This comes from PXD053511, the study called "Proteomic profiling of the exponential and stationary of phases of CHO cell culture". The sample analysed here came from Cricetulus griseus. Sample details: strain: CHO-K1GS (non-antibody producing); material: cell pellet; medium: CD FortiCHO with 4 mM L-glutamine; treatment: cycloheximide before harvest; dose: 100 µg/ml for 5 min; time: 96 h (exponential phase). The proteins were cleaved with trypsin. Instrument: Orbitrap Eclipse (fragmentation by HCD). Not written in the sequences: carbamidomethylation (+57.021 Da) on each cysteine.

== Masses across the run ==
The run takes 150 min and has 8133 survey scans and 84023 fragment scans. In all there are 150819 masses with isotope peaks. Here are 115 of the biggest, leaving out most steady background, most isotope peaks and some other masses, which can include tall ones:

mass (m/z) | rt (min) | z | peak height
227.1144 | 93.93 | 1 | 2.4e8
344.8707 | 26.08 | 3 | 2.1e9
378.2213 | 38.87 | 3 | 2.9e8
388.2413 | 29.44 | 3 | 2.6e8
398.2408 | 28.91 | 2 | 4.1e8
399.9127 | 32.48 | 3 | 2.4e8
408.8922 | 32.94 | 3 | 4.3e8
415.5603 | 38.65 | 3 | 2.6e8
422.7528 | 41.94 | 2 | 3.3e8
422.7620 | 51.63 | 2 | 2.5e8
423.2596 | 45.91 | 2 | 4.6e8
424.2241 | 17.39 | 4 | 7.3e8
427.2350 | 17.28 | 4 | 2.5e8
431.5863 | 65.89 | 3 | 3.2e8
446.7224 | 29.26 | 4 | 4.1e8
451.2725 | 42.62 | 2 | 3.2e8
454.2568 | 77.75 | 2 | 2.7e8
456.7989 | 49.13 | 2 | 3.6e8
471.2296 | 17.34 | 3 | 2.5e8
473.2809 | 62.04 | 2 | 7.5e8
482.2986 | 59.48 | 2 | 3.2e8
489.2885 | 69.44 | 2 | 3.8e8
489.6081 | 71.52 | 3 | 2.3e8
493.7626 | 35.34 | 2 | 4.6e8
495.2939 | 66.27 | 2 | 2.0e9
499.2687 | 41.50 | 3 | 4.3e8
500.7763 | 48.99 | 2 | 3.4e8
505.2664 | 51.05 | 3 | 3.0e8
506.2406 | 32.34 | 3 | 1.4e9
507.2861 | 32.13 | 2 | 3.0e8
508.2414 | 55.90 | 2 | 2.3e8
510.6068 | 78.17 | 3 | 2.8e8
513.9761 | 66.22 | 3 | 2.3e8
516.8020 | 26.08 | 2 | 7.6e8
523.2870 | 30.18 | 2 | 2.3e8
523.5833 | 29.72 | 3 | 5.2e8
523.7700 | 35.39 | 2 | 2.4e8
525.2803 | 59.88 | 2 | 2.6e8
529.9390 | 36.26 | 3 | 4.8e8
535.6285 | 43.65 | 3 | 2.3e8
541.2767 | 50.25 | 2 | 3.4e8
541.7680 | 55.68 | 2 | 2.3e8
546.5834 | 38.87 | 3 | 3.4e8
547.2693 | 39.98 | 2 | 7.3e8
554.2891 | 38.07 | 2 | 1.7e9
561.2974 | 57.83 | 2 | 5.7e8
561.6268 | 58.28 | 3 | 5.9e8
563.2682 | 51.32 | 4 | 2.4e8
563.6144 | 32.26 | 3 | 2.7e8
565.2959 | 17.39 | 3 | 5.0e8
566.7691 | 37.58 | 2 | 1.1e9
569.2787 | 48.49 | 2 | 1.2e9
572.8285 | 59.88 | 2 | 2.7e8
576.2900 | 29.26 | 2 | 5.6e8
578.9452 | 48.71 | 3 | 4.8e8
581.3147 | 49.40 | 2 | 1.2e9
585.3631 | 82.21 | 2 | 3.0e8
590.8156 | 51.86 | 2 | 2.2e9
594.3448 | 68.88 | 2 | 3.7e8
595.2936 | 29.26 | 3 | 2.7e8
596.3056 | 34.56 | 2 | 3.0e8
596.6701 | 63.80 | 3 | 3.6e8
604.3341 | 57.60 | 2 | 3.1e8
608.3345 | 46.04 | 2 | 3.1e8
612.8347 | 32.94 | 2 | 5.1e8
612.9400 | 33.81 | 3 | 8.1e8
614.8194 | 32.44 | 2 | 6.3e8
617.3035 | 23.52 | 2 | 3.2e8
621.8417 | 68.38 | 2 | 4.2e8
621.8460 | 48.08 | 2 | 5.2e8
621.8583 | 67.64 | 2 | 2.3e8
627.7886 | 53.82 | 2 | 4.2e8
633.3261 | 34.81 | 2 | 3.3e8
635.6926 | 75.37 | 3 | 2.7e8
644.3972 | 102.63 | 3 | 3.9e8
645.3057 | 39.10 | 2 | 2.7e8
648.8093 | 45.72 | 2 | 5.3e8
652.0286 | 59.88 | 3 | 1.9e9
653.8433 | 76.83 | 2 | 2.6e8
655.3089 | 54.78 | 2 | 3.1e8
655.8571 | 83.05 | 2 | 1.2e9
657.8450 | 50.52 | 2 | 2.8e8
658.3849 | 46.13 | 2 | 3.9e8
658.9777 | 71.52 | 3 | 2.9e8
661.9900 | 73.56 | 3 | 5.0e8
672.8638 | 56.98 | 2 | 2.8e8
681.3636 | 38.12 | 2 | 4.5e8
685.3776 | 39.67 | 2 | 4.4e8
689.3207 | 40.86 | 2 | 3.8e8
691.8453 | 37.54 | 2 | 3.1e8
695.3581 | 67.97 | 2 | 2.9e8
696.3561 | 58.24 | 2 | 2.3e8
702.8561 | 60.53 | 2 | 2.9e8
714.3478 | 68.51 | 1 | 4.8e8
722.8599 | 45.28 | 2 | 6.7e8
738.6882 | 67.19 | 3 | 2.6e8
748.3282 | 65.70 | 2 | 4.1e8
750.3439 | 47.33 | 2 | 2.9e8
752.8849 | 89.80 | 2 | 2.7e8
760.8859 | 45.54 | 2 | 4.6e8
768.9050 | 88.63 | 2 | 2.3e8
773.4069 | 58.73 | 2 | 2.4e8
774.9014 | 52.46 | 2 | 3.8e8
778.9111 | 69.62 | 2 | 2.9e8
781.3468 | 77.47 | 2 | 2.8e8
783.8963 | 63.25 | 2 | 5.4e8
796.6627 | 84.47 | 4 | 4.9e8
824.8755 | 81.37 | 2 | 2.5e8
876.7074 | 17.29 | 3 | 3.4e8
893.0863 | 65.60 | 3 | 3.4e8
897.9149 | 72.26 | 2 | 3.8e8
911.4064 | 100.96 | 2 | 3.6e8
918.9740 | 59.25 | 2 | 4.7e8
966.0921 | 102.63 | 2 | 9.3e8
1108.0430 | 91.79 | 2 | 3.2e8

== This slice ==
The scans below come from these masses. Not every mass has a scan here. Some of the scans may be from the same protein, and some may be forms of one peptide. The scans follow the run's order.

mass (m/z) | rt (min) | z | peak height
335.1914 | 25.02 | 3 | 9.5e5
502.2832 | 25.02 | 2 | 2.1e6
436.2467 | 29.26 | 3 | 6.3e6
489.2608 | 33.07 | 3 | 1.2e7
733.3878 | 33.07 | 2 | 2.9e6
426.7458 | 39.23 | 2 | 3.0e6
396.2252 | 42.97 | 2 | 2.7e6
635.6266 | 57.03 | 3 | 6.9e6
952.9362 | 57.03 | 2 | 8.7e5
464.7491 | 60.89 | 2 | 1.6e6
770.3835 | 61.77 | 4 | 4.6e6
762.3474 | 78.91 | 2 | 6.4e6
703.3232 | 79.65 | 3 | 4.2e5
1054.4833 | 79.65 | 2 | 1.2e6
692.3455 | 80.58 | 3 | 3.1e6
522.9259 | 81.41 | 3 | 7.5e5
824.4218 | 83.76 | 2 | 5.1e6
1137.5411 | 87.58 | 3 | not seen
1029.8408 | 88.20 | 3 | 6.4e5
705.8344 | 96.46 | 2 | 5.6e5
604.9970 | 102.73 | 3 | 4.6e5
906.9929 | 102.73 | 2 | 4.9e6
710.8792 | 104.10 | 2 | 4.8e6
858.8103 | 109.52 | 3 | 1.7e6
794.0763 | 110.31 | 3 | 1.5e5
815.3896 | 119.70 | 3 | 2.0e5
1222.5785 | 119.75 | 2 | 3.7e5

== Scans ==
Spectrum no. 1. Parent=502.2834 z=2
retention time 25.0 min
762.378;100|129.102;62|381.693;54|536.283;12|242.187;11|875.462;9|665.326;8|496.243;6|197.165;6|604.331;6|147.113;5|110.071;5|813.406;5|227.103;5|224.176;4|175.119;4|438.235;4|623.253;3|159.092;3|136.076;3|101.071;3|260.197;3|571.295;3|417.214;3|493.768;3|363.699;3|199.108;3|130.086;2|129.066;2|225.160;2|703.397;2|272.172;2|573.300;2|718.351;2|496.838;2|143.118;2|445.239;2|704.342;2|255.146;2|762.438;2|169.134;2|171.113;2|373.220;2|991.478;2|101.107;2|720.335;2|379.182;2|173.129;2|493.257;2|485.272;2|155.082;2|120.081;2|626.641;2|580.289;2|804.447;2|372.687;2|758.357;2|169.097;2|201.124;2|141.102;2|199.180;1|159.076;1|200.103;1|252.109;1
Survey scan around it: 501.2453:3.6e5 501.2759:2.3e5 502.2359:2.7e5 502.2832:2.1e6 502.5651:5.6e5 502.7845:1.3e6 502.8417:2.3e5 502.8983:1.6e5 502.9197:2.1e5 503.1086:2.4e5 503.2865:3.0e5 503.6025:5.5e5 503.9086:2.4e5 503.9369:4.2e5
Annotated peaks: 101.107 is a1, 136.076 is Y immonium, 171.113 is internal TP-CO, 175.119 is y1, 199.108 is internal TP, 224.176 is b2-H2O, 225.160 is b2-NH3, 227.103 is internal PE, 242.187 is b2, 255.146 is y2-NH3, 272.172 is y2, 372.687 is y6-H2O 2+, 373.220 is y3, 381.693 is y6 2+, 438.235 is y7 2+, 493.768 is p-NH3 2+, 536.283 is y4, 665.326 is y5, 762.378 is y6, 875.462 is y7
Proposed peptides:
1) KLPEYTPR [very strong]

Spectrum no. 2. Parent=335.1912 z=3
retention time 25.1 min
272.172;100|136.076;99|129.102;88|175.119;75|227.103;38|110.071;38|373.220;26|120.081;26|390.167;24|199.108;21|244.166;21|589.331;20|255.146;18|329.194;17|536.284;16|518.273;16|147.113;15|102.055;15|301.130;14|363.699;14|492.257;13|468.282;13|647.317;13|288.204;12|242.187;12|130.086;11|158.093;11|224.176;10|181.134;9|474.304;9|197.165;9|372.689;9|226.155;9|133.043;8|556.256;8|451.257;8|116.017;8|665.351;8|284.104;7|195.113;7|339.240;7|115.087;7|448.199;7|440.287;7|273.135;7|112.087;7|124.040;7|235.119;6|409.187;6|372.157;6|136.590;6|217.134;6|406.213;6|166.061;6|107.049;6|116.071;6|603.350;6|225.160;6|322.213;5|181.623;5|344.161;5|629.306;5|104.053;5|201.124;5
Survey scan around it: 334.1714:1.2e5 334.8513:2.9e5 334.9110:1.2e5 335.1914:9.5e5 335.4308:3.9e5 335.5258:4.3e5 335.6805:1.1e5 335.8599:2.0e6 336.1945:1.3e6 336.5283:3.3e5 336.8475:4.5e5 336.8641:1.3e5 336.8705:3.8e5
Same neutral mass as scan 1, at another charge and at about the same time. Shared peaks include that scan's b2, y1, y2, y3 and y4.
Annotated peaks: 102.055 is E immonium, 112.087 is R-NH3 immonium, 136.076 is Y immonium, 136.590 is y2 2+, 158.093 is y1-NH3, 175.119 is y1, 199.108 is internal TP, 224.176 is b2-H2O, 225.160 is b2-NH3, 227.103 is internal PE, 242.187 is b2, 255.146 is y2-NH3, 272.172 is y2, 322.213 is b3-NH3, 339.240 is b3, 372.157 is internal PEY-H2O, 372.689 is y6-H2O 2+, 373.220 is y3, 390.167 is internal PEY, 440.287 is a4, 451.257 is b4-NH3, 468.282 is b4, 518.273 is y4-H2O, 536.284 is y4, 647.317 is y5-H2O
Proposed peptides:
1) KLPEYTPR [very strong]

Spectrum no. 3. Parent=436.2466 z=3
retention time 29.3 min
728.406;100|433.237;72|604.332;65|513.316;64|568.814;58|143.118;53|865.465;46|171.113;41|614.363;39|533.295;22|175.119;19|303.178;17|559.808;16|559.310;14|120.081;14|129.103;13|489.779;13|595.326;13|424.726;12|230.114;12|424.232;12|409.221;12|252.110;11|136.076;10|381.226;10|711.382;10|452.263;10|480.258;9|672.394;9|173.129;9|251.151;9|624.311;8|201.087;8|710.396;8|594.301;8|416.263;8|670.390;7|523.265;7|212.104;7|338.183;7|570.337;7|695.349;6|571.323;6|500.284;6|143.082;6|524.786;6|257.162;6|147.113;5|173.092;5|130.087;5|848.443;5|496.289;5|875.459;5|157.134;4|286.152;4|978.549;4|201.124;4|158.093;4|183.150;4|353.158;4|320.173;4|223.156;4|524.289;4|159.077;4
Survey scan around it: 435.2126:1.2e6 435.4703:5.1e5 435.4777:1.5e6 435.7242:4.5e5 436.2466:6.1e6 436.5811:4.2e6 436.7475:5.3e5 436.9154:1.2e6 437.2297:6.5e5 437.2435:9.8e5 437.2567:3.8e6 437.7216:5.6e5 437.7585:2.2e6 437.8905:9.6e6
Annotated peaks: 143.082 is internal AA, 143.118 is a2, 158.093 is y1-NH3, 159.077 is internal AS, 171.113 is b2, 173.129 is internal SL-CO, 175.119 is y1, 201.124 is internal SL, 212.104 is internal AAS-H2O, 223.156 is internal LH-CO, 230.114 is internal AAS, 251.151 is internal LH, 252.110 is internal HN, 257.162 is y5 2+, 286.152 is y3-NH3, 303.178 is y3, 338.183 is b7-H2O 2+, 353.158 is internal HNT, 409.221 is internal ASLH, 416.263 is y4, 424.232 is y8-H2O 2+, 424.726 is y8-NH3 2+, 433.237 is y8 2+, 489.779 is y9 2+, 496.289 is y5-NH3, 513.316 is y5, 524.289 is y10-H2O 2+, 524.786 is y10-NH3 2+, 533.295 is y10 2+, 559.808 is y11-H2O 2+, 568.814 is y11 2+, 595.326 is y12-H2O 2+, 604.332 is y12 2+, 614.363 is y6, 710.396 is y7-H2O, 711.382 is y7-NH3, 728.406 is y7, 848.443 is y8-NH3, 865.465 is y8, 978.549 is y9
Proposed peptides:
1) VAASLHNTPIGAR [very strong]

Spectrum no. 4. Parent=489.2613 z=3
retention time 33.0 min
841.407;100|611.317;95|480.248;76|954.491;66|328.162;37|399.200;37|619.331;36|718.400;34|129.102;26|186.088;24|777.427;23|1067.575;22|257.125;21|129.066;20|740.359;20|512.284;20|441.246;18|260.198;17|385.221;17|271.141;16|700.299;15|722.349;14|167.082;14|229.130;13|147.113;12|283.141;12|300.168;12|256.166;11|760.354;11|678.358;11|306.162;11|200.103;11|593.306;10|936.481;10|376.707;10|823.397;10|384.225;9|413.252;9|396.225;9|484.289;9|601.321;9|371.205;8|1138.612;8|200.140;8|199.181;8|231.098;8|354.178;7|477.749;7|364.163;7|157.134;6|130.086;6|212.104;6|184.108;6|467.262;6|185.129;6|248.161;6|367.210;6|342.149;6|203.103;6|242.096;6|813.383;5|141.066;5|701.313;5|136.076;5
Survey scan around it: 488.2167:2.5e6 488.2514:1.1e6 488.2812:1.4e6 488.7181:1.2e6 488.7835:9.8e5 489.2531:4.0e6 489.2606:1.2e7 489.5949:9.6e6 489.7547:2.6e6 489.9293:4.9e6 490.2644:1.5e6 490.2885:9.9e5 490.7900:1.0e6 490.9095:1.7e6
Annotated peaks: 129.066 is b2, 129.102 is y1-H2O, 130.086 is y1-NH3, 147.113 is y1, 157.134 is internal AI-CO, 184.108 is y3-H2O 2+, 185.129 is internal AI, 186.088 is b3, 200.103 is internal GAA, 203.103 is internal TE-CO, 229.130 is a4, 231.098 is internal TE, 248.161 is y2, 256.166 is internal AAI, 257.125 is b4, 271.141 is internal GAAA, 300.168 is a5, 306.162 is y5 2+, 328.162 is b5, 364.163 is internal PEH, 367.210 is y3-H2O, 371.205 is a6, 385.221 is y3, 399.200 is b6, 477.749 is y8 2+, 484.289 is a7, 512.284 is b7, 593.306 is y5-H2O, 611.317 is y5, 722.349 is y6-H2O, 740.359 is y6, 823.397 is y7-H2O, 841.407 is y7, 936.481 is y8-H2O, 954.491 is y8, 1067.575 is y9, 1138.612 is y10
Proposed peptides:
1) AGGAAAIITEPEHTK [very strong]

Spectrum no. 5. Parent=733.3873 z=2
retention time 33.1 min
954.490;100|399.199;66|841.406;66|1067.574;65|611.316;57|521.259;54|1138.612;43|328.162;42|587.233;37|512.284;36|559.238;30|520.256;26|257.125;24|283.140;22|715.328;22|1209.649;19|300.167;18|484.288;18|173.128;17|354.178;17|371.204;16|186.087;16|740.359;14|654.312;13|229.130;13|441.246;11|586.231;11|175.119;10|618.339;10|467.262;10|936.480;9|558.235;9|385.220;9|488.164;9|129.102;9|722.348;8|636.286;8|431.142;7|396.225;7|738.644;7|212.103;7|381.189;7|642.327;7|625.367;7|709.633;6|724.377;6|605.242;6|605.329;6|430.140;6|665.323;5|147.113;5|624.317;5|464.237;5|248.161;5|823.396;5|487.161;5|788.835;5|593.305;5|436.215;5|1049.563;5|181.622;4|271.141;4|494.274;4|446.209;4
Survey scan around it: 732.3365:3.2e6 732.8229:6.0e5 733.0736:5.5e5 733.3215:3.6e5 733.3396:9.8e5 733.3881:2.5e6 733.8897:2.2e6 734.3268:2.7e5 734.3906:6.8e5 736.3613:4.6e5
The same neutral mass as scan 4, in a different charge state and at about the same time. Recurring here: scan 4's y2, y3, y5, y6, y7, y8, y9 and y10.
Annotated peaks: 129.102 is y1-H2O, 147.113 is y1, 186.087 is b3, 229.130 is a4, 248.161 is y2, 257.125 is b4, 271.141 is internal GAAA, 300.167 is a5, 328.162 is b5, 371.204 is a6, 381.189 is b6-H2O, 385.220 is y3, 399.199 is b6, 484.288 is a7, 494.274 is b7-H2O, 512.284 is b7, 593.305 is y5-H2O, 605.329 is y11 2+, 611.316 is y5, 625.367 is b8, 722.348 is y6-H2O, 724.377 is p-H2O 2+, 740.359 is y6, 823.396 is y7-H2O, 841.406 is y7, 936.480 is y8-H2O, 954.490 is y8, 1049.563 is y9-H2O, 1067.574 is y9, 1138.612 is y10, 1209.649 is y11
Proposed peptides:
1) AGGAAAIITEPEHTK [very strong]

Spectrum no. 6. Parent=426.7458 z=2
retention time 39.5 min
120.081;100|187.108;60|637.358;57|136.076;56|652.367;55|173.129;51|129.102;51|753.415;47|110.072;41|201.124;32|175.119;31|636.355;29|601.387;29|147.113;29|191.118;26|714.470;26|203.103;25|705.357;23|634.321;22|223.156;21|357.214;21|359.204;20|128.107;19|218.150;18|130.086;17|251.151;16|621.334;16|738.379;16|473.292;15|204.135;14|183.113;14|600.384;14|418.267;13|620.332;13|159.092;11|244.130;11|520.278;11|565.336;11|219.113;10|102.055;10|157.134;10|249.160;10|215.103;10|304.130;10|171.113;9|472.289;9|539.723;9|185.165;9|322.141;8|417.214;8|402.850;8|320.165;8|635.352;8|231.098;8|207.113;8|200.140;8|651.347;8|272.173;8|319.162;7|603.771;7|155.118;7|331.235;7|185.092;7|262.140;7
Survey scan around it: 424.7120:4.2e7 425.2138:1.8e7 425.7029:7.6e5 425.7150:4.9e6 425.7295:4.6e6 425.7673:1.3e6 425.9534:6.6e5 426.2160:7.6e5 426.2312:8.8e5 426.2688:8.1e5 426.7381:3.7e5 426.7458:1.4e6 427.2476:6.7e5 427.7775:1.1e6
Annotated peaks: 120.081 is F immonium, 129.102 is y1-H2O, 130.086 is y1-NH3, 147.113 is y1, 173.129 is a2, 183.113 is b2-H2O, 200.140 is y2-H2O, 201.124 is b2, 218.150 is y2, 304.130 is internal SFS-H2O, 322.141 is internal SFS, 331.235 is y3, 417.214 is b4-H2O, 418.267 is y4, 565.336 is y5, 652.367 is y6, 753.415 is y7
Proposed peptides:
1) VTSFSLAK [very strong]

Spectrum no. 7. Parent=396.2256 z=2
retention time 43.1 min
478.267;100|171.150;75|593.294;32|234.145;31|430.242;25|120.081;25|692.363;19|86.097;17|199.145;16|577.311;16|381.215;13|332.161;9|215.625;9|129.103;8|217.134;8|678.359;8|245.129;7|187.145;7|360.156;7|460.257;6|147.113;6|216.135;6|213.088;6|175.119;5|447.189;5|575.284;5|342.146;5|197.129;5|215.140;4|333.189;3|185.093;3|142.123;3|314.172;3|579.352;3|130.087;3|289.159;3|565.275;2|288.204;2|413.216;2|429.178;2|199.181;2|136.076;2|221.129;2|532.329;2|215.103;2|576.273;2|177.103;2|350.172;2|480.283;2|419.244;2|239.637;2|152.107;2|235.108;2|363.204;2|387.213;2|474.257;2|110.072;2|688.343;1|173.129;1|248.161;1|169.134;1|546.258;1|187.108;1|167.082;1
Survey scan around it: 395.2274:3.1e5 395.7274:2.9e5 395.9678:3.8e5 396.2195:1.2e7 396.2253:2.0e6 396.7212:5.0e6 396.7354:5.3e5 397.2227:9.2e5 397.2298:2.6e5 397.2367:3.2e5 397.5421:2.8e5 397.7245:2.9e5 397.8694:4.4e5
Annotated peaks: 86.097 is L/I immonium, 120.081 is F immonium, 175.119 is y1, 187.145 is a2, 197.129 is b2-H2O, 215.140 is b2, 215.625 is y4 2+, 289.159 is y5 2+, 333.189 is y3, 413.216 is y4-NH3, 430.242 is y4, 577.311 is y5, 678.359 is y6
Proposed peptides:
1) LTFPTGR [very strong]
Looks chimeric with: VVDPFSK, charge 2, m/z 396.22; its peaks: 147.113 is y1, 199.145 is b2, 234.145 is y2, 314.172 is b3, 381.215 is y3, 478.267 is y4, 593.294 is y5, 692.363 is y6

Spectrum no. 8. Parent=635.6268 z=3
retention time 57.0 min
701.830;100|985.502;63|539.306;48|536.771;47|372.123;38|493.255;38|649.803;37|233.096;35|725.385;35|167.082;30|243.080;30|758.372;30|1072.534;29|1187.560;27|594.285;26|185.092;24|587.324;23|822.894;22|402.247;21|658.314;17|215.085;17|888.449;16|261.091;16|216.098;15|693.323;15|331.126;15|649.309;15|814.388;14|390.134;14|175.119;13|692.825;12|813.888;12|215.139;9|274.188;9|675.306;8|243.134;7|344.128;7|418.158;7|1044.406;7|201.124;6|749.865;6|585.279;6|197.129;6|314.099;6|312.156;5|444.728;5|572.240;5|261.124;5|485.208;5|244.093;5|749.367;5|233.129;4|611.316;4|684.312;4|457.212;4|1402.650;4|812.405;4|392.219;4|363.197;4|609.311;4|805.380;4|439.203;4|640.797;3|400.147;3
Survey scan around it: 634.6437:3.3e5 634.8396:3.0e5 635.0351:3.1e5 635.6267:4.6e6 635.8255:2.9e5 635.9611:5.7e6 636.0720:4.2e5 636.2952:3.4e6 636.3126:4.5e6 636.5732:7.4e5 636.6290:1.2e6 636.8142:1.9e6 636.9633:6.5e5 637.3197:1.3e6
Annotated peaks: 167.082 is internal SP-H2O, 175.119 is y1, 185.092 is internal SP, 201.124 is internal LS, 215.139 is internal EL-CO, 216.098 is internal SQ, 233.096 is a2, 233.129 is internal PY-CO, 243.080 is b2-H2O, 243.134 is internal EL, 244.093 is internal QD, 261.091 is b2, 261.124 is internal PY, 274.188 is y2, 331.126 is internal SQD, 363.197 is y5 2+, 372.123 is b3-H2O, 390.134 is b3, 402.247 is y3, 418.158 is internal SQDS, 444.728 is y6 2+, 485.208 is b4-H2O, 493.255 is y7 2+, 536.771 is y8 2+, 539.306 is y4, 572.240 is b5-H2O, 585.279 is y9-H2O 2+, 594.285 is y9 2+, 649.309 is y10-H2O 2+, 649.803 is y10-NH3 2+, 658.314 is y10 2+, 692.825 is y11-H2O 2+, 693.323 is y11-NH3 2+, 701.830 is y11 2+, 725.385 is y5, 749.367 is y12-H2O 2+, 749.865 is y12-NH3 2+, 758.372 is y12 2+, 813.888 is y13-H2O 2+, 814.388 is y13-NH3 2+, 822.894 is y13 2+, 888.449 is y6, 985.502 is y7, 1072.534 is y8, 1187.560 is y9, 1402.650 is y11
Proposed peptides:
1) EMELSQDSPYWHQVR [very strong]

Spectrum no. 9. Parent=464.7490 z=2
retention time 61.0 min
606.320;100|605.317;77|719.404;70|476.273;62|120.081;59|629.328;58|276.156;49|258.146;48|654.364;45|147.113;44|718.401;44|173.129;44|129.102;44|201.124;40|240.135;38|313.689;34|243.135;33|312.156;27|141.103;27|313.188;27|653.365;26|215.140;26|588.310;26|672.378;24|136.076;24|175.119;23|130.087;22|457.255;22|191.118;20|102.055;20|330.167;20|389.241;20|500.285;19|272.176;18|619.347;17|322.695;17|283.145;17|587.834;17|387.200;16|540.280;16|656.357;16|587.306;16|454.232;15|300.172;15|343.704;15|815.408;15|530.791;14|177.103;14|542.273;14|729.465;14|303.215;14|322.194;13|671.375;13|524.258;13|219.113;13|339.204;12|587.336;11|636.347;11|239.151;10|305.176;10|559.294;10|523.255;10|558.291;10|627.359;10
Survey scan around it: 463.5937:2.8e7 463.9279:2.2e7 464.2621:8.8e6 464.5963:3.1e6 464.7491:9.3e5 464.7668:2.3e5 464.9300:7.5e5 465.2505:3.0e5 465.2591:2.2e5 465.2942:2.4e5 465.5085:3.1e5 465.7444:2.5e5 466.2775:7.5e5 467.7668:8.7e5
Annotated peaks: 102.055 is E immonium, 175.119 is y1, 272.176 is a2, 300.172 is b2, 387.200 is y3, 500.285 is y4, 629.328 is y5, 815.408 is y6
Proposed peptides:
1) LWEIPDR [strong]
Looks chimeric with: QKVDSLLESLEK, charge 3, m/z 463.59; its peaks: 147.113 is y1, 276.156 is y2, 389.241 is y3, 476.273 is y4, 558.291 is b5, 605.317 is y5, 671.375 is b6, 718.401 is y6

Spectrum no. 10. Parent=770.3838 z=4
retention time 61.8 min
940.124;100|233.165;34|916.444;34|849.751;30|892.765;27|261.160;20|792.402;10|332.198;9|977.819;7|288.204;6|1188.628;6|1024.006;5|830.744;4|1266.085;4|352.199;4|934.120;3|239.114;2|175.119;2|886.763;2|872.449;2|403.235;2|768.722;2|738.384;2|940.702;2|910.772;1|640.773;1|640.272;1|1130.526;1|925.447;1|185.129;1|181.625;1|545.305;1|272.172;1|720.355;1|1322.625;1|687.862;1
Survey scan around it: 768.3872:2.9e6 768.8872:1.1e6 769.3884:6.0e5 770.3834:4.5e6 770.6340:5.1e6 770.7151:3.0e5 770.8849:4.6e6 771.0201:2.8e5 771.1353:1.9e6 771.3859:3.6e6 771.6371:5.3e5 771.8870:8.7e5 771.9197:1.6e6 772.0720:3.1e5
Annotated peaks: 175.119 is y1, 185.129 is internal LA, 233.165 is a2, 261.160 is b2, 288.204 is y2, 332.198 is b3, 403.235 is b4, 545.305 is y4, 687.862 is y11 2+, 738.384 is y12 2+, 792.402 is y20 3+, 830.744 is y21 3+, 849.751 is y22 3+, 872.449 is y7, 892.765 is y23 3+, 916.444 is y24 3+, 940.124 is y25 3+, 977.819 is y26 3+, 1024.006 is y17 2+, 1322.625 is b24-H2O 2+
Proposed peptides:
1) FLAAEGDATRPNSSWTFAQRPTEQELR [very strong]

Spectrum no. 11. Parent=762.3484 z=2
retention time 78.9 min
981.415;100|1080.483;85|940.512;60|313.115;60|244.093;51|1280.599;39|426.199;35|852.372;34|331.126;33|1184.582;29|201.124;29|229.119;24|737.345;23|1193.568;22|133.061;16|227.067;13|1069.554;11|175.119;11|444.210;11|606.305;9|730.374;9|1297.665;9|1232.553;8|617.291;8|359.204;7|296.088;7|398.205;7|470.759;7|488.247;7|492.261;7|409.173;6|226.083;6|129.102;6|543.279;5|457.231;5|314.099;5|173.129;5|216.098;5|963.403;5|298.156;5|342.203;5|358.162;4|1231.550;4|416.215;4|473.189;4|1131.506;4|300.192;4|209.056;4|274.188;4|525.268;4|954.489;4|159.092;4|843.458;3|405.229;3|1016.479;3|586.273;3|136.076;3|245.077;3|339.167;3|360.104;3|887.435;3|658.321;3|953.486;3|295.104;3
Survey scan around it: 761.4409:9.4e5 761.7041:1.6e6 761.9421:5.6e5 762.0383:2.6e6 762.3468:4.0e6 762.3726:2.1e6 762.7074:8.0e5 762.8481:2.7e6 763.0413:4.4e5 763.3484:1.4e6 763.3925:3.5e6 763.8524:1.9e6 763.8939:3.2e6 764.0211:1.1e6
Annotated peaks: 173.129 is internal SL-CO, 175.119 is y1, 201.124 is internal SL, 216.098 is a2, 226.083 is b2-H2O, 227.067 is b2-NH3, 229.119 is internal VE, 244.093 is b2, 245.077 is internal ED, 274.188 is y2, 300.192 is internal SLV, 313.115 is b3-H2O, 314.099 is b3-NH3, 331.126 is b3, 342.203 is internal LVE, 405.229 is y3, 416.215 is a4, 426.199 is b4-H2O, 444.210 is b4, 457.231 is internal LVED, 492.261 is y4, 525.268 is b5-H2O, 543.279 is b5, 606.305 is y5, 737.345 is y6, 852.372 is y7, 963.403 is y8-H2O, 981.415 is y8, 1080.483 is y9, 1193.568 is y10, 1280.599 is y11
Proposed peptides:
1) DQSLVEDMNSMVR [very strong]

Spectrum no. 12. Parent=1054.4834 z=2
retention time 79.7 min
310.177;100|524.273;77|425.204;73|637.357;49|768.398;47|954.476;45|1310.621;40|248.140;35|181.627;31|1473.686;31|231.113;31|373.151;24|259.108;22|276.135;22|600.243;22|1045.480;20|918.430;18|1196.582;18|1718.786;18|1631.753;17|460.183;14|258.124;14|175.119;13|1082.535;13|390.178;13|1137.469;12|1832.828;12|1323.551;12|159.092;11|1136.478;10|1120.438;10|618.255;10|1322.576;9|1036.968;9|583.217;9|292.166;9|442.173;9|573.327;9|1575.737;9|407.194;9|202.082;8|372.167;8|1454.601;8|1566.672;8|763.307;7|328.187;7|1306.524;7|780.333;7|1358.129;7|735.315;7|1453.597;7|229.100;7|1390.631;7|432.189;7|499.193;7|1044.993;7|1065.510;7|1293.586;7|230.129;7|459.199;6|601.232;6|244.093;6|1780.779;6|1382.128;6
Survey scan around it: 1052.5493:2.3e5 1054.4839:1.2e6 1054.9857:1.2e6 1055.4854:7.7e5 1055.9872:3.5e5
Annotated peaks: 159.092 is W immonium, 202.082 is internal NS, 248.140 is a2, 258.124 is b2-H2O, 259.108 is b2-NH3, 276.135 is b2, 292.166 is y2-H2O, 310.177 is y2, 328.187 is internal IVD, 372.167 is b3-H2O, 373.151 is b3-NH3, 390.178 is b3, 407.194 is y3-H2O, 425.204 is y3, 459.199 is b4-H2O, 460.183 is b4-NH3, 524.273 is y4, 618.255 is b6-NH3, 637.357 is y5, 768.398 is y6, 780.333 is b7-H2O, 954.476 is y7, 1045.480 is p-H2O 2+, 1065.510 is y8-NH3, 1082.535 is y8, 1136.478 is b10-H2O, 1137.469 is b10-NH3, 1196.582 is y9, 1293.586 is y10-NH3, 1310.621 is y10, 1323.551 is b11-NH3, 1453.597 is b12-H2O, 1454.601 is b12-H2O isotope, 1473.686 is y11, 1566.672 is b13-H2O, 1631.753 is y13, 1718.786 is y14, 1780.779 is b15-H2O, 1832.828 is y15
Proposed peptides:
1) QFNSGTYNNQWMIVDYK [very strong]

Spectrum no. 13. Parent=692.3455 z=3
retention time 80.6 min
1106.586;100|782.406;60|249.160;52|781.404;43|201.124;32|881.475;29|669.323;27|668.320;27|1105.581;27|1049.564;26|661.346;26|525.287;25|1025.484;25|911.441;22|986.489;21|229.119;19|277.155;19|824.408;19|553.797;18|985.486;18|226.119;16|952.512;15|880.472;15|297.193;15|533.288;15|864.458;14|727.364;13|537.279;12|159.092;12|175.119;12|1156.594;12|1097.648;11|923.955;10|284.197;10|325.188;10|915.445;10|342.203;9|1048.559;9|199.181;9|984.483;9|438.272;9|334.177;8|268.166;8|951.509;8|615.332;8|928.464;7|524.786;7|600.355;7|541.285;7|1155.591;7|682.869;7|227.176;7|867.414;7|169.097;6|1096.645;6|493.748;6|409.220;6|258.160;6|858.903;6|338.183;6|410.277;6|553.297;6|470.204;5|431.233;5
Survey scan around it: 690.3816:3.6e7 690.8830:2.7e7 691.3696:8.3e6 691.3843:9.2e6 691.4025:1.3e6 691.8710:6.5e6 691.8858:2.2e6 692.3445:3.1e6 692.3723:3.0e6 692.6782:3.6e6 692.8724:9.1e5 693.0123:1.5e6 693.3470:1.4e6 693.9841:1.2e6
Annotated peaks: 159.092 is W immonium, 175.119 is y1, 201.124 is a2, 229.119 is b2, 284.197 is internal LVA, 325.188 is b6 2+, 342.203 is b3, 533.288 is y4, 661.346 is y5, 824.408 is y6, 858.903 is y14-NH3 2+, 864.458 is b8, 867.414 is y14 2+, 911.441 is y7, 915.445 is y15-NH3 2+, 923.955 is y15 2+, 1025.484 is y8
Proposed peptides:
1) DLLVAHNTWNSYQNMLR [very strong]
Looks chimeric with: YLGPAVLMQAYR, charge 2, m/z 691.37; its peaks: 277.155 is b2, 334.177 is b3, 338.183 is y2, 409.220 is y3, 537.279 is y4, 668.320 is y5, 781.404 is y6, 880.472 is y7, 951.509 is y8, 1048.559 is y9, 1105.581 is y10

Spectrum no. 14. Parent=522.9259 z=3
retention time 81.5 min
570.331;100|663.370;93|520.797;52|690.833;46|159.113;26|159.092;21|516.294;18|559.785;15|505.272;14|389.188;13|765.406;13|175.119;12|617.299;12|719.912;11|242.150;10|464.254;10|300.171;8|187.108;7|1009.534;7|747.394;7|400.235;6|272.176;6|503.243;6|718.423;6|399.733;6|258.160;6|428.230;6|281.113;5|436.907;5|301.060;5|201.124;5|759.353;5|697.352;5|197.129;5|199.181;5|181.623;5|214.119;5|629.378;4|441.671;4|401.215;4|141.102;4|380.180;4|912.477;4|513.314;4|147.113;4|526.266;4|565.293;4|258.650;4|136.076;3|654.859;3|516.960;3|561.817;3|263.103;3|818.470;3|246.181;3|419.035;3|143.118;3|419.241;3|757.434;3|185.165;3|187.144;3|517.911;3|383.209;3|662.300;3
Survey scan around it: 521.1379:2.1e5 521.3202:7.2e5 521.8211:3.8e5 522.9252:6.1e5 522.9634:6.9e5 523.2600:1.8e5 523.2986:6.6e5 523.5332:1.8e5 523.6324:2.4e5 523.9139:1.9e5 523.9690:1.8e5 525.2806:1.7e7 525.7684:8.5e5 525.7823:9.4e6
Annotated peaks: 159.113 is a2, 175.119 is y1, 187.108 is b2, 380.180 is y6-H2O 2+, 389.188 is y6 2+, 503.243 is y8 2+, 559.785 is y9 2+, 617.299 is y10 2+, 690.833 is y11 2+, 759.353 is y6-H2O
Proposed peptides:
1) SVFDILDGEEMRR [very strong]

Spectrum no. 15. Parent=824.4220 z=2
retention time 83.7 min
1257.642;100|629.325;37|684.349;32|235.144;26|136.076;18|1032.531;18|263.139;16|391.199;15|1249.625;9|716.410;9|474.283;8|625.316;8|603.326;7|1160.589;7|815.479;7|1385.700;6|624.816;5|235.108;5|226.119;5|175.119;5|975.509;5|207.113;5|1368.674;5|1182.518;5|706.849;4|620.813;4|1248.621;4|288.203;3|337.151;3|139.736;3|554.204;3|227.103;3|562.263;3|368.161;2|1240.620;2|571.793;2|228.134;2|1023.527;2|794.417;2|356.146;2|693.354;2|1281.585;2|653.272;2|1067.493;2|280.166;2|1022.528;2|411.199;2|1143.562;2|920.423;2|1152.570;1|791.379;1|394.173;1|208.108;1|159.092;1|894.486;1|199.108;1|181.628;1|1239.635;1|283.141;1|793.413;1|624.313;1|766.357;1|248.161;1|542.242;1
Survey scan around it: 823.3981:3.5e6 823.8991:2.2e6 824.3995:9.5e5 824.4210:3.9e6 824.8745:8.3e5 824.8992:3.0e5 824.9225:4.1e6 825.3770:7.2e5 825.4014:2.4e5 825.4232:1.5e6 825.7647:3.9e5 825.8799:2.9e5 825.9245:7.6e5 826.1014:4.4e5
Annotated peaks: 136.076 is Y immonium, 159.092 is W immonium, 175.119 is y1, 226.119 is internal QP, 228.134 is internal VQ, 235.144 is a2, 263.139 is b2, 283.141 is internal PQG, 288.203 is y2, 391.199 is b3, 411.199 is internal QPQG, 474.283 is y3, 542.242 is internal PQGCV, 571.793 is y9-H2O 2+, 603.326 is y4, 620.813 is y10-NH3 2+, 629.325 is y10 2+, 684.349 is y11-H2O 2+, 693.354 is y11 2+, 716.410 is y5, 815.479 is y6, 975.509 is y7, 1032.531 is y8, 1143.562 is y9-NH3, 1160.589 is y9, 1239.635 is y10-H2O, 1240.620 is y10-NH3, 1257.642 is y10, 1368.674 is y11-NH3, 1385.700 is y11
Proposed peptides:
1) YVQPQGCVLEWIR [very strong]

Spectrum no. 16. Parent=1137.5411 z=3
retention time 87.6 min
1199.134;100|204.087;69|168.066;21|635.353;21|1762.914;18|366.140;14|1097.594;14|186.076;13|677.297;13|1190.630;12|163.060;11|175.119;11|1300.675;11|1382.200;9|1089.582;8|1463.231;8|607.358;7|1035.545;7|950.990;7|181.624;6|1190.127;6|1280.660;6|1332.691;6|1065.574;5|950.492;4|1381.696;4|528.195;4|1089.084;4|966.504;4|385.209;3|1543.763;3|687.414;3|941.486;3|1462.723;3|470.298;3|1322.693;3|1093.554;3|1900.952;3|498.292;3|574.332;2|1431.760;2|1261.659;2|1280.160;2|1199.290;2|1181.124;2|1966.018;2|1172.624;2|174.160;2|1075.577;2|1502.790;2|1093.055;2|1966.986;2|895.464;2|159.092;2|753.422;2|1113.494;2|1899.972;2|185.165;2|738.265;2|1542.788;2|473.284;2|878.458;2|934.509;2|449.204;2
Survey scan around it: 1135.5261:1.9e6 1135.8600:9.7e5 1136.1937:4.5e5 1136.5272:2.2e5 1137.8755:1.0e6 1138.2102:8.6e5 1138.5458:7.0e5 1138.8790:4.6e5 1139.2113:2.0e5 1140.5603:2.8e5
Annotated peaks: 159.092 is W immonium, 168.066 is ox HexNAc-2H2O, 175.119 is y1, 185.165 is a2, 186.076 is ox HexNAc-H2O, 204.087 is ox HexNAc, 366.140 is ox HexHexNAc, 385.209 is b4, 470.298 is a5, 473.284 is y4, 498.292 is b5, 528.195 is ox Hex2HexNAc, 574.332 is y5, 607.358 is a6, 635.353 is b6, 687.414 is y6, 895.464 is b8, 966.504 is b9, 1065.574 is b10, 1097.594 is Y0 2+, 1199.134 is Y1 2+, 1300.675 is Y2 2+, 1322.693 is b12, 1381.696 is Y3 2+, 1382.200 is Y3 2+ isotope, 1462.723 is Y4 2+, 1463.231 is Y4 2+ isotope, 1543.763 is Y5 2+
Proposed peptides:
1) LVDGIHPYAVAWAN(HexNAc2Hex5)LTNAIR [strong]

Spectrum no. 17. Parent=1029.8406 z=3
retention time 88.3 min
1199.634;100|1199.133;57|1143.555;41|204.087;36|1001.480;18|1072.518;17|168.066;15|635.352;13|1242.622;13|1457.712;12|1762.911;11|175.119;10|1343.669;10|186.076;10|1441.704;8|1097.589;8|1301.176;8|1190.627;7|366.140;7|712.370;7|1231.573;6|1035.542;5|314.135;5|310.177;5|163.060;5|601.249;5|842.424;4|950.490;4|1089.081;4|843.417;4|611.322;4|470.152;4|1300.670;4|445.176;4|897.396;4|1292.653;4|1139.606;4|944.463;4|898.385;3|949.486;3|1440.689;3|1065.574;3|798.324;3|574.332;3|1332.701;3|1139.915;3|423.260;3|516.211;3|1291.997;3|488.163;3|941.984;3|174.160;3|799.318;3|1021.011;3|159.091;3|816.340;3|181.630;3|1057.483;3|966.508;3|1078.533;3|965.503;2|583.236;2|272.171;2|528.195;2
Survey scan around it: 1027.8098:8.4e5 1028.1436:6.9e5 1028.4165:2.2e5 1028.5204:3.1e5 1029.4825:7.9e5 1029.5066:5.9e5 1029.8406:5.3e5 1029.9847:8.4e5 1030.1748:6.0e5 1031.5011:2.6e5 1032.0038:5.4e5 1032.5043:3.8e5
Annotated peaks: 159.091 is W immonium, 168.066 is ox HexNAc-2H2O, 175.119 is y1, 186.076 is ox HexNAc-H2O, 204.087 is ox HexNAc, 310.177 is b3-H2O, 366.140 is ox HexHexNAc, 528.195 is ox Hex2HexNAc, 574.332 is y5, 635.352 is b6, 966.508 is b9, 1065.574 is b10, 1097.589 is Y0 2+, 1199.133 is Y1 2+, 1199.634 is Y1 2+ isotope, 1300.670 is Y2 2+, 1301.176 is Y2 2+ isotope
Proposed peptides:
1) LVDGIHPYAVAWAN(HexNAc2Hex3)LTNAIR picked at isotope +1 [strong]

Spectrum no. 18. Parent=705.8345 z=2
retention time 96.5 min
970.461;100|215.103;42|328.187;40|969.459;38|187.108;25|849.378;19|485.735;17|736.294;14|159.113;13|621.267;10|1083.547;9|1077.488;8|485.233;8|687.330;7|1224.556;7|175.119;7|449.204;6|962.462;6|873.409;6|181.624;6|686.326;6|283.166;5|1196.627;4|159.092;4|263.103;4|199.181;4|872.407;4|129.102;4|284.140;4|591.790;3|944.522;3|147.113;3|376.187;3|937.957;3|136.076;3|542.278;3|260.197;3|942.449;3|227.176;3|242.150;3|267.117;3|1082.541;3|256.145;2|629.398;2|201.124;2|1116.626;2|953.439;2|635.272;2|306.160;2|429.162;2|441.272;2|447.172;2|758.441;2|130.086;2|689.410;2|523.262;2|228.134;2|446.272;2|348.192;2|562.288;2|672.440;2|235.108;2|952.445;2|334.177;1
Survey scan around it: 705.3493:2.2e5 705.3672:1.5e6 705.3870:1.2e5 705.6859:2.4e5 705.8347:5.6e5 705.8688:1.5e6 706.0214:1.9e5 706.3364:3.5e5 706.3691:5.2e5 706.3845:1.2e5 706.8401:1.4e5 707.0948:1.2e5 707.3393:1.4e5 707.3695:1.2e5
Annotated peaks: 159.113 is a2, 175.119 is y1, 187.108 is b2, 306.160 is y2, 334.177 is b3, 376.187 is internal FDI, 449.204 is b4, 562.288 is b5, 621.267 is y5, 736.294 is y6, 849.378 is y7, 962.462 is y8, 1077.488 is y9, 1224.556 is y10
Proposed peptides:
1) SVFDILDGEEMR [very strong]
Looks chimeric with: DVLLPWYNAYR, charge 2, m/z 705.37; its peaks: 215.103 is b2, 328.187 is b3, 441.272 is b4, 523.262 is y4, 686.326 is y5, 872.407 is y6, 969.459 is y7, 1082.541 is y8

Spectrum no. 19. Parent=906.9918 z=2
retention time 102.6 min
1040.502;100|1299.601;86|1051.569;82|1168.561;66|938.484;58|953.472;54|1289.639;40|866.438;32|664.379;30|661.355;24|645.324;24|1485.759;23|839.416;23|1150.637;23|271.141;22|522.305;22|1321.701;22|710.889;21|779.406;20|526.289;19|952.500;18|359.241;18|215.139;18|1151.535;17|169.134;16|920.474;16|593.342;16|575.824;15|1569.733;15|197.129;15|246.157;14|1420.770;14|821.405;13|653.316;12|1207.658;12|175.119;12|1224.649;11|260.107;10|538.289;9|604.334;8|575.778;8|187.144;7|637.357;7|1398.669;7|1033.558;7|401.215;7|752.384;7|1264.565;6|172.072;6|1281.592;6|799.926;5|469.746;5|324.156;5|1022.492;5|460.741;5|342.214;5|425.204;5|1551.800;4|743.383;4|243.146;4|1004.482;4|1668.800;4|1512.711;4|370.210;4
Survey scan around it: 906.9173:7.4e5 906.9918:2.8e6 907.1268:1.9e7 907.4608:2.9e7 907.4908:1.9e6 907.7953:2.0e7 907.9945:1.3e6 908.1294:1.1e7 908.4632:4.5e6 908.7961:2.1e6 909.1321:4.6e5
Annotated peaks: 175.119 is y1, 187.144 is a2, 197.129 is b2-H2O, 215.139 is b2, 401.215 is y3, 645.324 is y11 2+, 743.383 is y13 2+, 799.926 is y14 2+, 1289.639 is y11, 1485.759 is y13
Proposed peptides:
1) TLLPVPSFEDISIPER [strong]
Looks chimeric with: VPPETIDSVIVGNVMQSSSDAAYLAR, charge 3, m/z 907.13; its peaks: 246.157 is y2, 359.241 is y3, 522.305 is y4, 593.342 is y5, 637.357 is b6, 664.379 is y6, 752.384 is b7, 779.406 is y7, 839.416 is b8, 866.438 is y8, 938.484 is b9, 953.472 is y9, 1040.502 is y10, 1051.569 is b10, 1150.637 is b11, 1168.561 is y11, 1207.658 is b12, 1299.601 is y12, 1321.701 is b13, 1398.669 is y13, 1420.770 is b14, 1512.711 is y14, 1569.733 is y15, 1668.800 is y16

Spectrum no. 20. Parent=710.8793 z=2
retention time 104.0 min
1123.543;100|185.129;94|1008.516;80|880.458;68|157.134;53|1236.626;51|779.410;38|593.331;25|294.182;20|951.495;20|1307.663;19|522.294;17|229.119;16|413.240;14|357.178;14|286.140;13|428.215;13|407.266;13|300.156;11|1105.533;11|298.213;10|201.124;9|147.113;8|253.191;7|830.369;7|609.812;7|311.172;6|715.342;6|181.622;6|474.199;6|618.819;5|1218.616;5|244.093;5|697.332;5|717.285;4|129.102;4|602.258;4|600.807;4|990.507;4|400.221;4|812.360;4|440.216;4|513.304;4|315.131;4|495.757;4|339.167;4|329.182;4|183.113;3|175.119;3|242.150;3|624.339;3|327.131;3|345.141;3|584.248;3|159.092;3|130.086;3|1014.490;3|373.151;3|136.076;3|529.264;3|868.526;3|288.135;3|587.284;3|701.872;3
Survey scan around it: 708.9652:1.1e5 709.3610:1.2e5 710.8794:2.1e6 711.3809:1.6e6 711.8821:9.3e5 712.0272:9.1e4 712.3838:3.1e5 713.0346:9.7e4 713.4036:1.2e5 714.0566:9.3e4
Annotated peaks: 129.102 is y1-H2O, 130.086 is y1-NH3, 147.113 is y1, 157.134 is a2, 159.092 is W immonium, 185.129 is b2, 201.124 is internal LD-CO, 229.119 is internal LD, 244.093 is internal DGA, 286.140 is internal LDG, 288.135 is internal TW, 294.182 is y2, 298.213 is b3, 300.156 is internal ALD, 345.141 is internal DGAT, 357.178 is internal ALDG, 373.151 is internal WAD, 407.266 is y3, 413.240 is b4, 474.199 is internal TWAD, 495.757 is y9-H2O 2+, 522.294 is y4, 593.331 is y5, 609.812 is y11-H2O 2+, 618.819 is y11 2+, 624.339 is b7-H2O, 701.872 is p-H2O 2+, 779.410 is y6, 880.458 is y7, 951.495 is y8, 990.507 is y9-H2O, 1008.516 is y9, 1014.490 is b10, 1105.533 is y10-H2O, 1123.543 is y10, 1218.616 is y11-H2O, 1236.626 is y11, 1307.663 is y12
Proposed peptides:
1) LALDGATWADIFK [very strong]

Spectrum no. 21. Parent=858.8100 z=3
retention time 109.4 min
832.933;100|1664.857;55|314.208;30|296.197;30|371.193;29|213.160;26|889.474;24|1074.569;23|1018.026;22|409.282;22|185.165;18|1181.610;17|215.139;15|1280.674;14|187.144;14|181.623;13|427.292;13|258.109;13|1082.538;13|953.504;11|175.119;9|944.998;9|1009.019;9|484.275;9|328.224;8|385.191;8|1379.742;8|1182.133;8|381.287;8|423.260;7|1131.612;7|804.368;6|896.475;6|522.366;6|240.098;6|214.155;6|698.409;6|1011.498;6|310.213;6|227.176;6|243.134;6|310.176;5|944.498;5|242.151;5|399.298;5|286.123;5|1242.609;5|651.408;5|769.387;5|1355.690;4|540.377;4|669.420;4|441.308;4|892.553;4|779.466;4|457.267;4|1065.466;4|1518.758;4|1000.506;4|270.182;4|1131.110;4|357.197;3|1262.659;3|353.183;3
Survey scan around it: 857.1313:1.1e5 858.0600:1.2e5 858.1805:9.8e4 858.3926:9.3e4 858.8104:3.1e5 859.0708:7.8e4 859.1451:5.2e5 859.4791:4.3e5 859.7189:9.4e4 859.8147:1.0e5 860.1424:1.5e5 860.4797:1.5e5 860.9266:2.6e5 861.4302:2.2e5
Annotated peaks: 185.165 is a2, 187.144 is internal LT-CO, 213.160 is b2, 214.155 is internal QI-CO, 215.139 is internal LT, 227.176 is internal IL, 240.098 is internal EQ-H2O, 242.151 is internal QI, 243.134 is internal LE, 258.109 is internal EQ, 270.182 is internal VVA, 286.123 is internal PGM, 296.197 is b3-H2O, 310.176 is y2, 310.213 is internal LTI-H2O, 314.208 is b3, 328.224 is internal LTI, 353.183 is internal LEQ-H2O, 371.193 is internal LEQ, 385.191 is internal PGMV, 399.298 is a4, 409.282 is b4-H2O, 423.260 is y3, 427.292 is b4, 441.308 is internal LTIL, 457.267 is internal TILE, 484.275 is internal ILEQ, 522.366 is b5-H2O, 540.377 is b5, 651.408 is b6-H2O, 669.420 is b6, 779.466 is b7-H2O, 832.933 is y15 2+, 889.474 is y16 2+, 892.553 is b8-H2O, 896.475 is y7, 944.498 is y17-H2O 2+, 944.998 is y17-NH3 2+, 953.504 is y17 2+, 1009.019 is y18-H2O 2+, 1011.498 is y8, 1018.026 is y18 2+, 1074.569 is y19 2+, 1082.538 is y9, 1131.110 is y20 2+, 1131.612 is y20 2+ isotope, 1181.610 is y10, 1262.659 is y11-H2O, 1280.674 is y11, 1379.742 is y12, 1664.857 is y15
Proposed peptides:
1) VLTILEQIPGMVVVADKTEDLYK [very strong]

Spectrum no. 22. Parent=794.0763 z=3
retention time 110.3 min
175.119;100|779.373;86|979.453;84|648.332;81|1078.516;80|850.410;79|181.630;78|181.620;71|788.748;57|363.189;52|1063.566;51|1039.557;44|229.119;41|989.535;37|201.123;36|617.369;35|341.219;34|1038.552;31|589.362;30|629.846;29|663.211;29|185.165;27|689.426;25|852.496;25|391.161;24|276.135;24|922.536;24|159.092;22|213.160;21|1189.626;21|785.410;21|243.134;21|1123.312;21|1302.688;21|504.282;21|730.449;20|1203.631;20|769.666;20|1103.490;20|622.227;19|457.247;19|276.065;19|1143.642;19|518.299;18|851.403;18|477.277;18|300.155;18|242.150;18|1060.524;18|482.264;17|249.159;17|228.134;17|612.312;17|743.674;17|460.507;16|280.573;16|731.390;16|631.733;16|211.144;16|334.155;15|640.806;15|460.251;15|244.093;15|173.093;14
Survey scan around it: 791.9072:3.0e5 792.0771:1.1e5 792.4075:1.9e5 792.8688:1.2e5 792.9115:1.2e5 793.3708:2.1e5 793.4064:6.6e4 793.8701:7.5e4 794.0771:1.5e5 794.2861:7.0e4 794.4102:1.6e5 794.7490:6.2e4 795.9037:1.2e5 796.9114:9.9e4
Annotated peaks: 175.119 is y1, 185.165 is a2, 213.160 is b2, 300.155 is internal VEA, 341.219 is b3, 460.251 is y4, 504.282 is b4, 518.299 is internal QYIL, 617.369 is b5, 648.332 is y6, 730.449 is b6, 779.373 is y7, 850.410 is y8, 979.453 is y9, 1078.516 is y10, 1203.631 is b11, 1302.688 is b12
Proposed peptides:
1) LVQYILGTEDAVVEAMSTDAVR [very strong]

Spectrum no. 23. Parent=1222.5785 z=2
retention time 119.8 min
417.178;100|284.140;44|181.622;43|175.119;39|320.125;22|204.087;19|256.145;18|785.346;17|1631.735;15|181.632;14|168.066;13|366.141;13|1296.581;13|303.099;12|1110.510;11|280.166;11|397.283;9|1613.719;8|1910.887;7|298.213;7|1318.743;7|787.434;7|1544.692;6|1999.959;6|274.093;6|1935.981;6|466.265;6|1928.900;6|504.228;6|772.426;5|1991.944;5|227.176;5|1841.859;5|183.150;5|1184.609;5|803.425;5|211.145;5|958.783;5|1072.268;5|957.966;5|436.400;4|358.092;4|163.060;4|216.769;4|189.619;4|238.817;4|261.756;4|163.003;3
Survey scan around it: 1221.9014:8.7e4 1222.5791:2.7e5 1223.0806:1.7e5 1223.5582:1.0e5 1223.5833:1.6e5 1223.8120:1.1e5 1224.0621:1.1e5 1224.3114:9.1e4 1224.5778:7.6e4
Annotated peaks: 320.125 is y2, 417.178 is y3, 785.346 is b7, 1110.510 is b10, 1296.581 is b11, 1544.692 is b13, 1613.719 is b14-H2O, 1631.735 is b14, 1841.859 is b16, 1910.887 is b17-H2O, 1928.900 is b17
Proposed peptides:
1) SMLHMGQPDLWTFSPISVPWD [strong]

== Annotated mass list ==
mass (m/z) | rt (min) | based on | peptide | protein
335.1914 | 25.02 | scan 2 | KLPEYTPR | Rcc2
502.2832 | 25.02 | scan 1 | KLPEYTPR | Rcc2
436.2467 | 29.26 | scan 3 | VAASLHNTPIGAR | Abt1
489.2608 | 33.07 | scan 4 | AGGAAAIITEPEHTK | Rcc2
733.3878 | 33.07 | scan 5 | AGGAAAIITEPEHTK | Rcc2
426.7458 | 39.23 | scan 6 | VTSFSLAK | Plbd2
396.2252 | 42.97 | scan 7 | LTFPTGR | Plbd2
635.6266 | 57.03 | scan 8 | EMELSQDSPYWHQVR | Plbd2
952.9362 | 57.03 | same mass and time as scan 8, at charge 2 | EMELSQDSPYWHQVR | Plbd2
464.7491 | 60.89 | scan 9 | LWEIPDR | Cmtr1
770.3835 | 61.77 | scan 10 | FLAAEGDATRPNSSWTFAQRPTEQELR | Abt1
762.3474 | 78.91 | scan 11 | DQSLVEDMNSMVR | Plbd2
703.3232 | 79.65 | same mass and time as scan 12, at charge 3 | QFNSGTYNNQWMIVDYK | Plbd2
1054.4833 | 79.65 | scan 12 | QFNSGTYNNQWMIVDYK | Plbd2
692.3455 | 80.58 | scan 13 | DLLVAHNTWNSYQNMLR | Plbd2
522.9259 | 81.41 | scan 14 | SVFDILDGEEMRR | Cmtr1
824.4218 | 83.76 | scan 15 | YVQPQGCVLEWIR | Plbd2
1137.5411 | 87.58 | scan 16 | LVDGIHPYAVAWAN(HexNAc2Hex5)LTNAIR | Plbd2
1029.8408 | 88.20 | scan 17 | LVDGIHPYAVAWAN(HexNAc2Hex3)LTNAIR picked at isotope +1 | Plbd2
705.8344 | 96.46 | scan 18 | SVFDILDGEEMR | Cmtr1
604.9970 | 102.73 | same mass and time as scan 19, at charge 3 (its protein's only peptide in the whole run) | TLLPVPSFEDISIPER | Mrpl16 (rests on one peptide)
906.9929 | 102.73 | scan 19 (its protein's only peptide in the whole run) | TLLPVPSFEDISIPER | Mrpl16 (rests on one peptide)
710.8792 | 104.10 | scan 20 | LALDGATWADIFK | Plbd2
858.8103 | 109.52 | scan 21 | VLTILEQIPGMVVVADKTEDLYK | Plbd2
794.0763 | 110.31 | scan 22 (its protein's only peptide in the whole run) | LVQYILGTEDAVVEAMSTDAVR | Aagab (rests on one peptide)
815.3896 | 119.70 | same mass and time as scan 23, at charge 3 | SMLHMGQPDLWTFSPISVPWD | Plbd2
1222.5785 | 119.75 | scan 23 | SMLHMGQPDLWTFSPISVPWD | Plbd2

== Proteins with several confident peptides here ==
- Scans 1, 2, 4 and 5: 2 peptides of Protein RCC2 (Rcc2, A0A3L7I8Y1). These scans cover residues 76-90 and 511-518 of its 520 residues.
- Scans 3 and 10: 2 peptides of Activator of basal transcription 1 (Abt1, A0A9J7JIR2). These scans cover residues 147-159 and 221-247 of its 292 residues.
- Scans 6, 7, 8, 11, 12, 13, 15, 16, 17, 20, 21 and 23: 11 peptides of Phospholipase B-like (Plbd2, G3I6T1). These scans cover residues 71-90, 165-179, 196-202, 252-268, 332-344, 351-380, 393-415, 461-473, 531-538 and 565-585 of its 585 residues.
- Scans 9, 14 and 18: 3 peptides of Cap-specific mRNA (nucleoside-2'-O-)-methyltransferase 1 (Cmtr1, G3HKE3). These scans cover residues 199-211 and 533-539 of its 833 residues.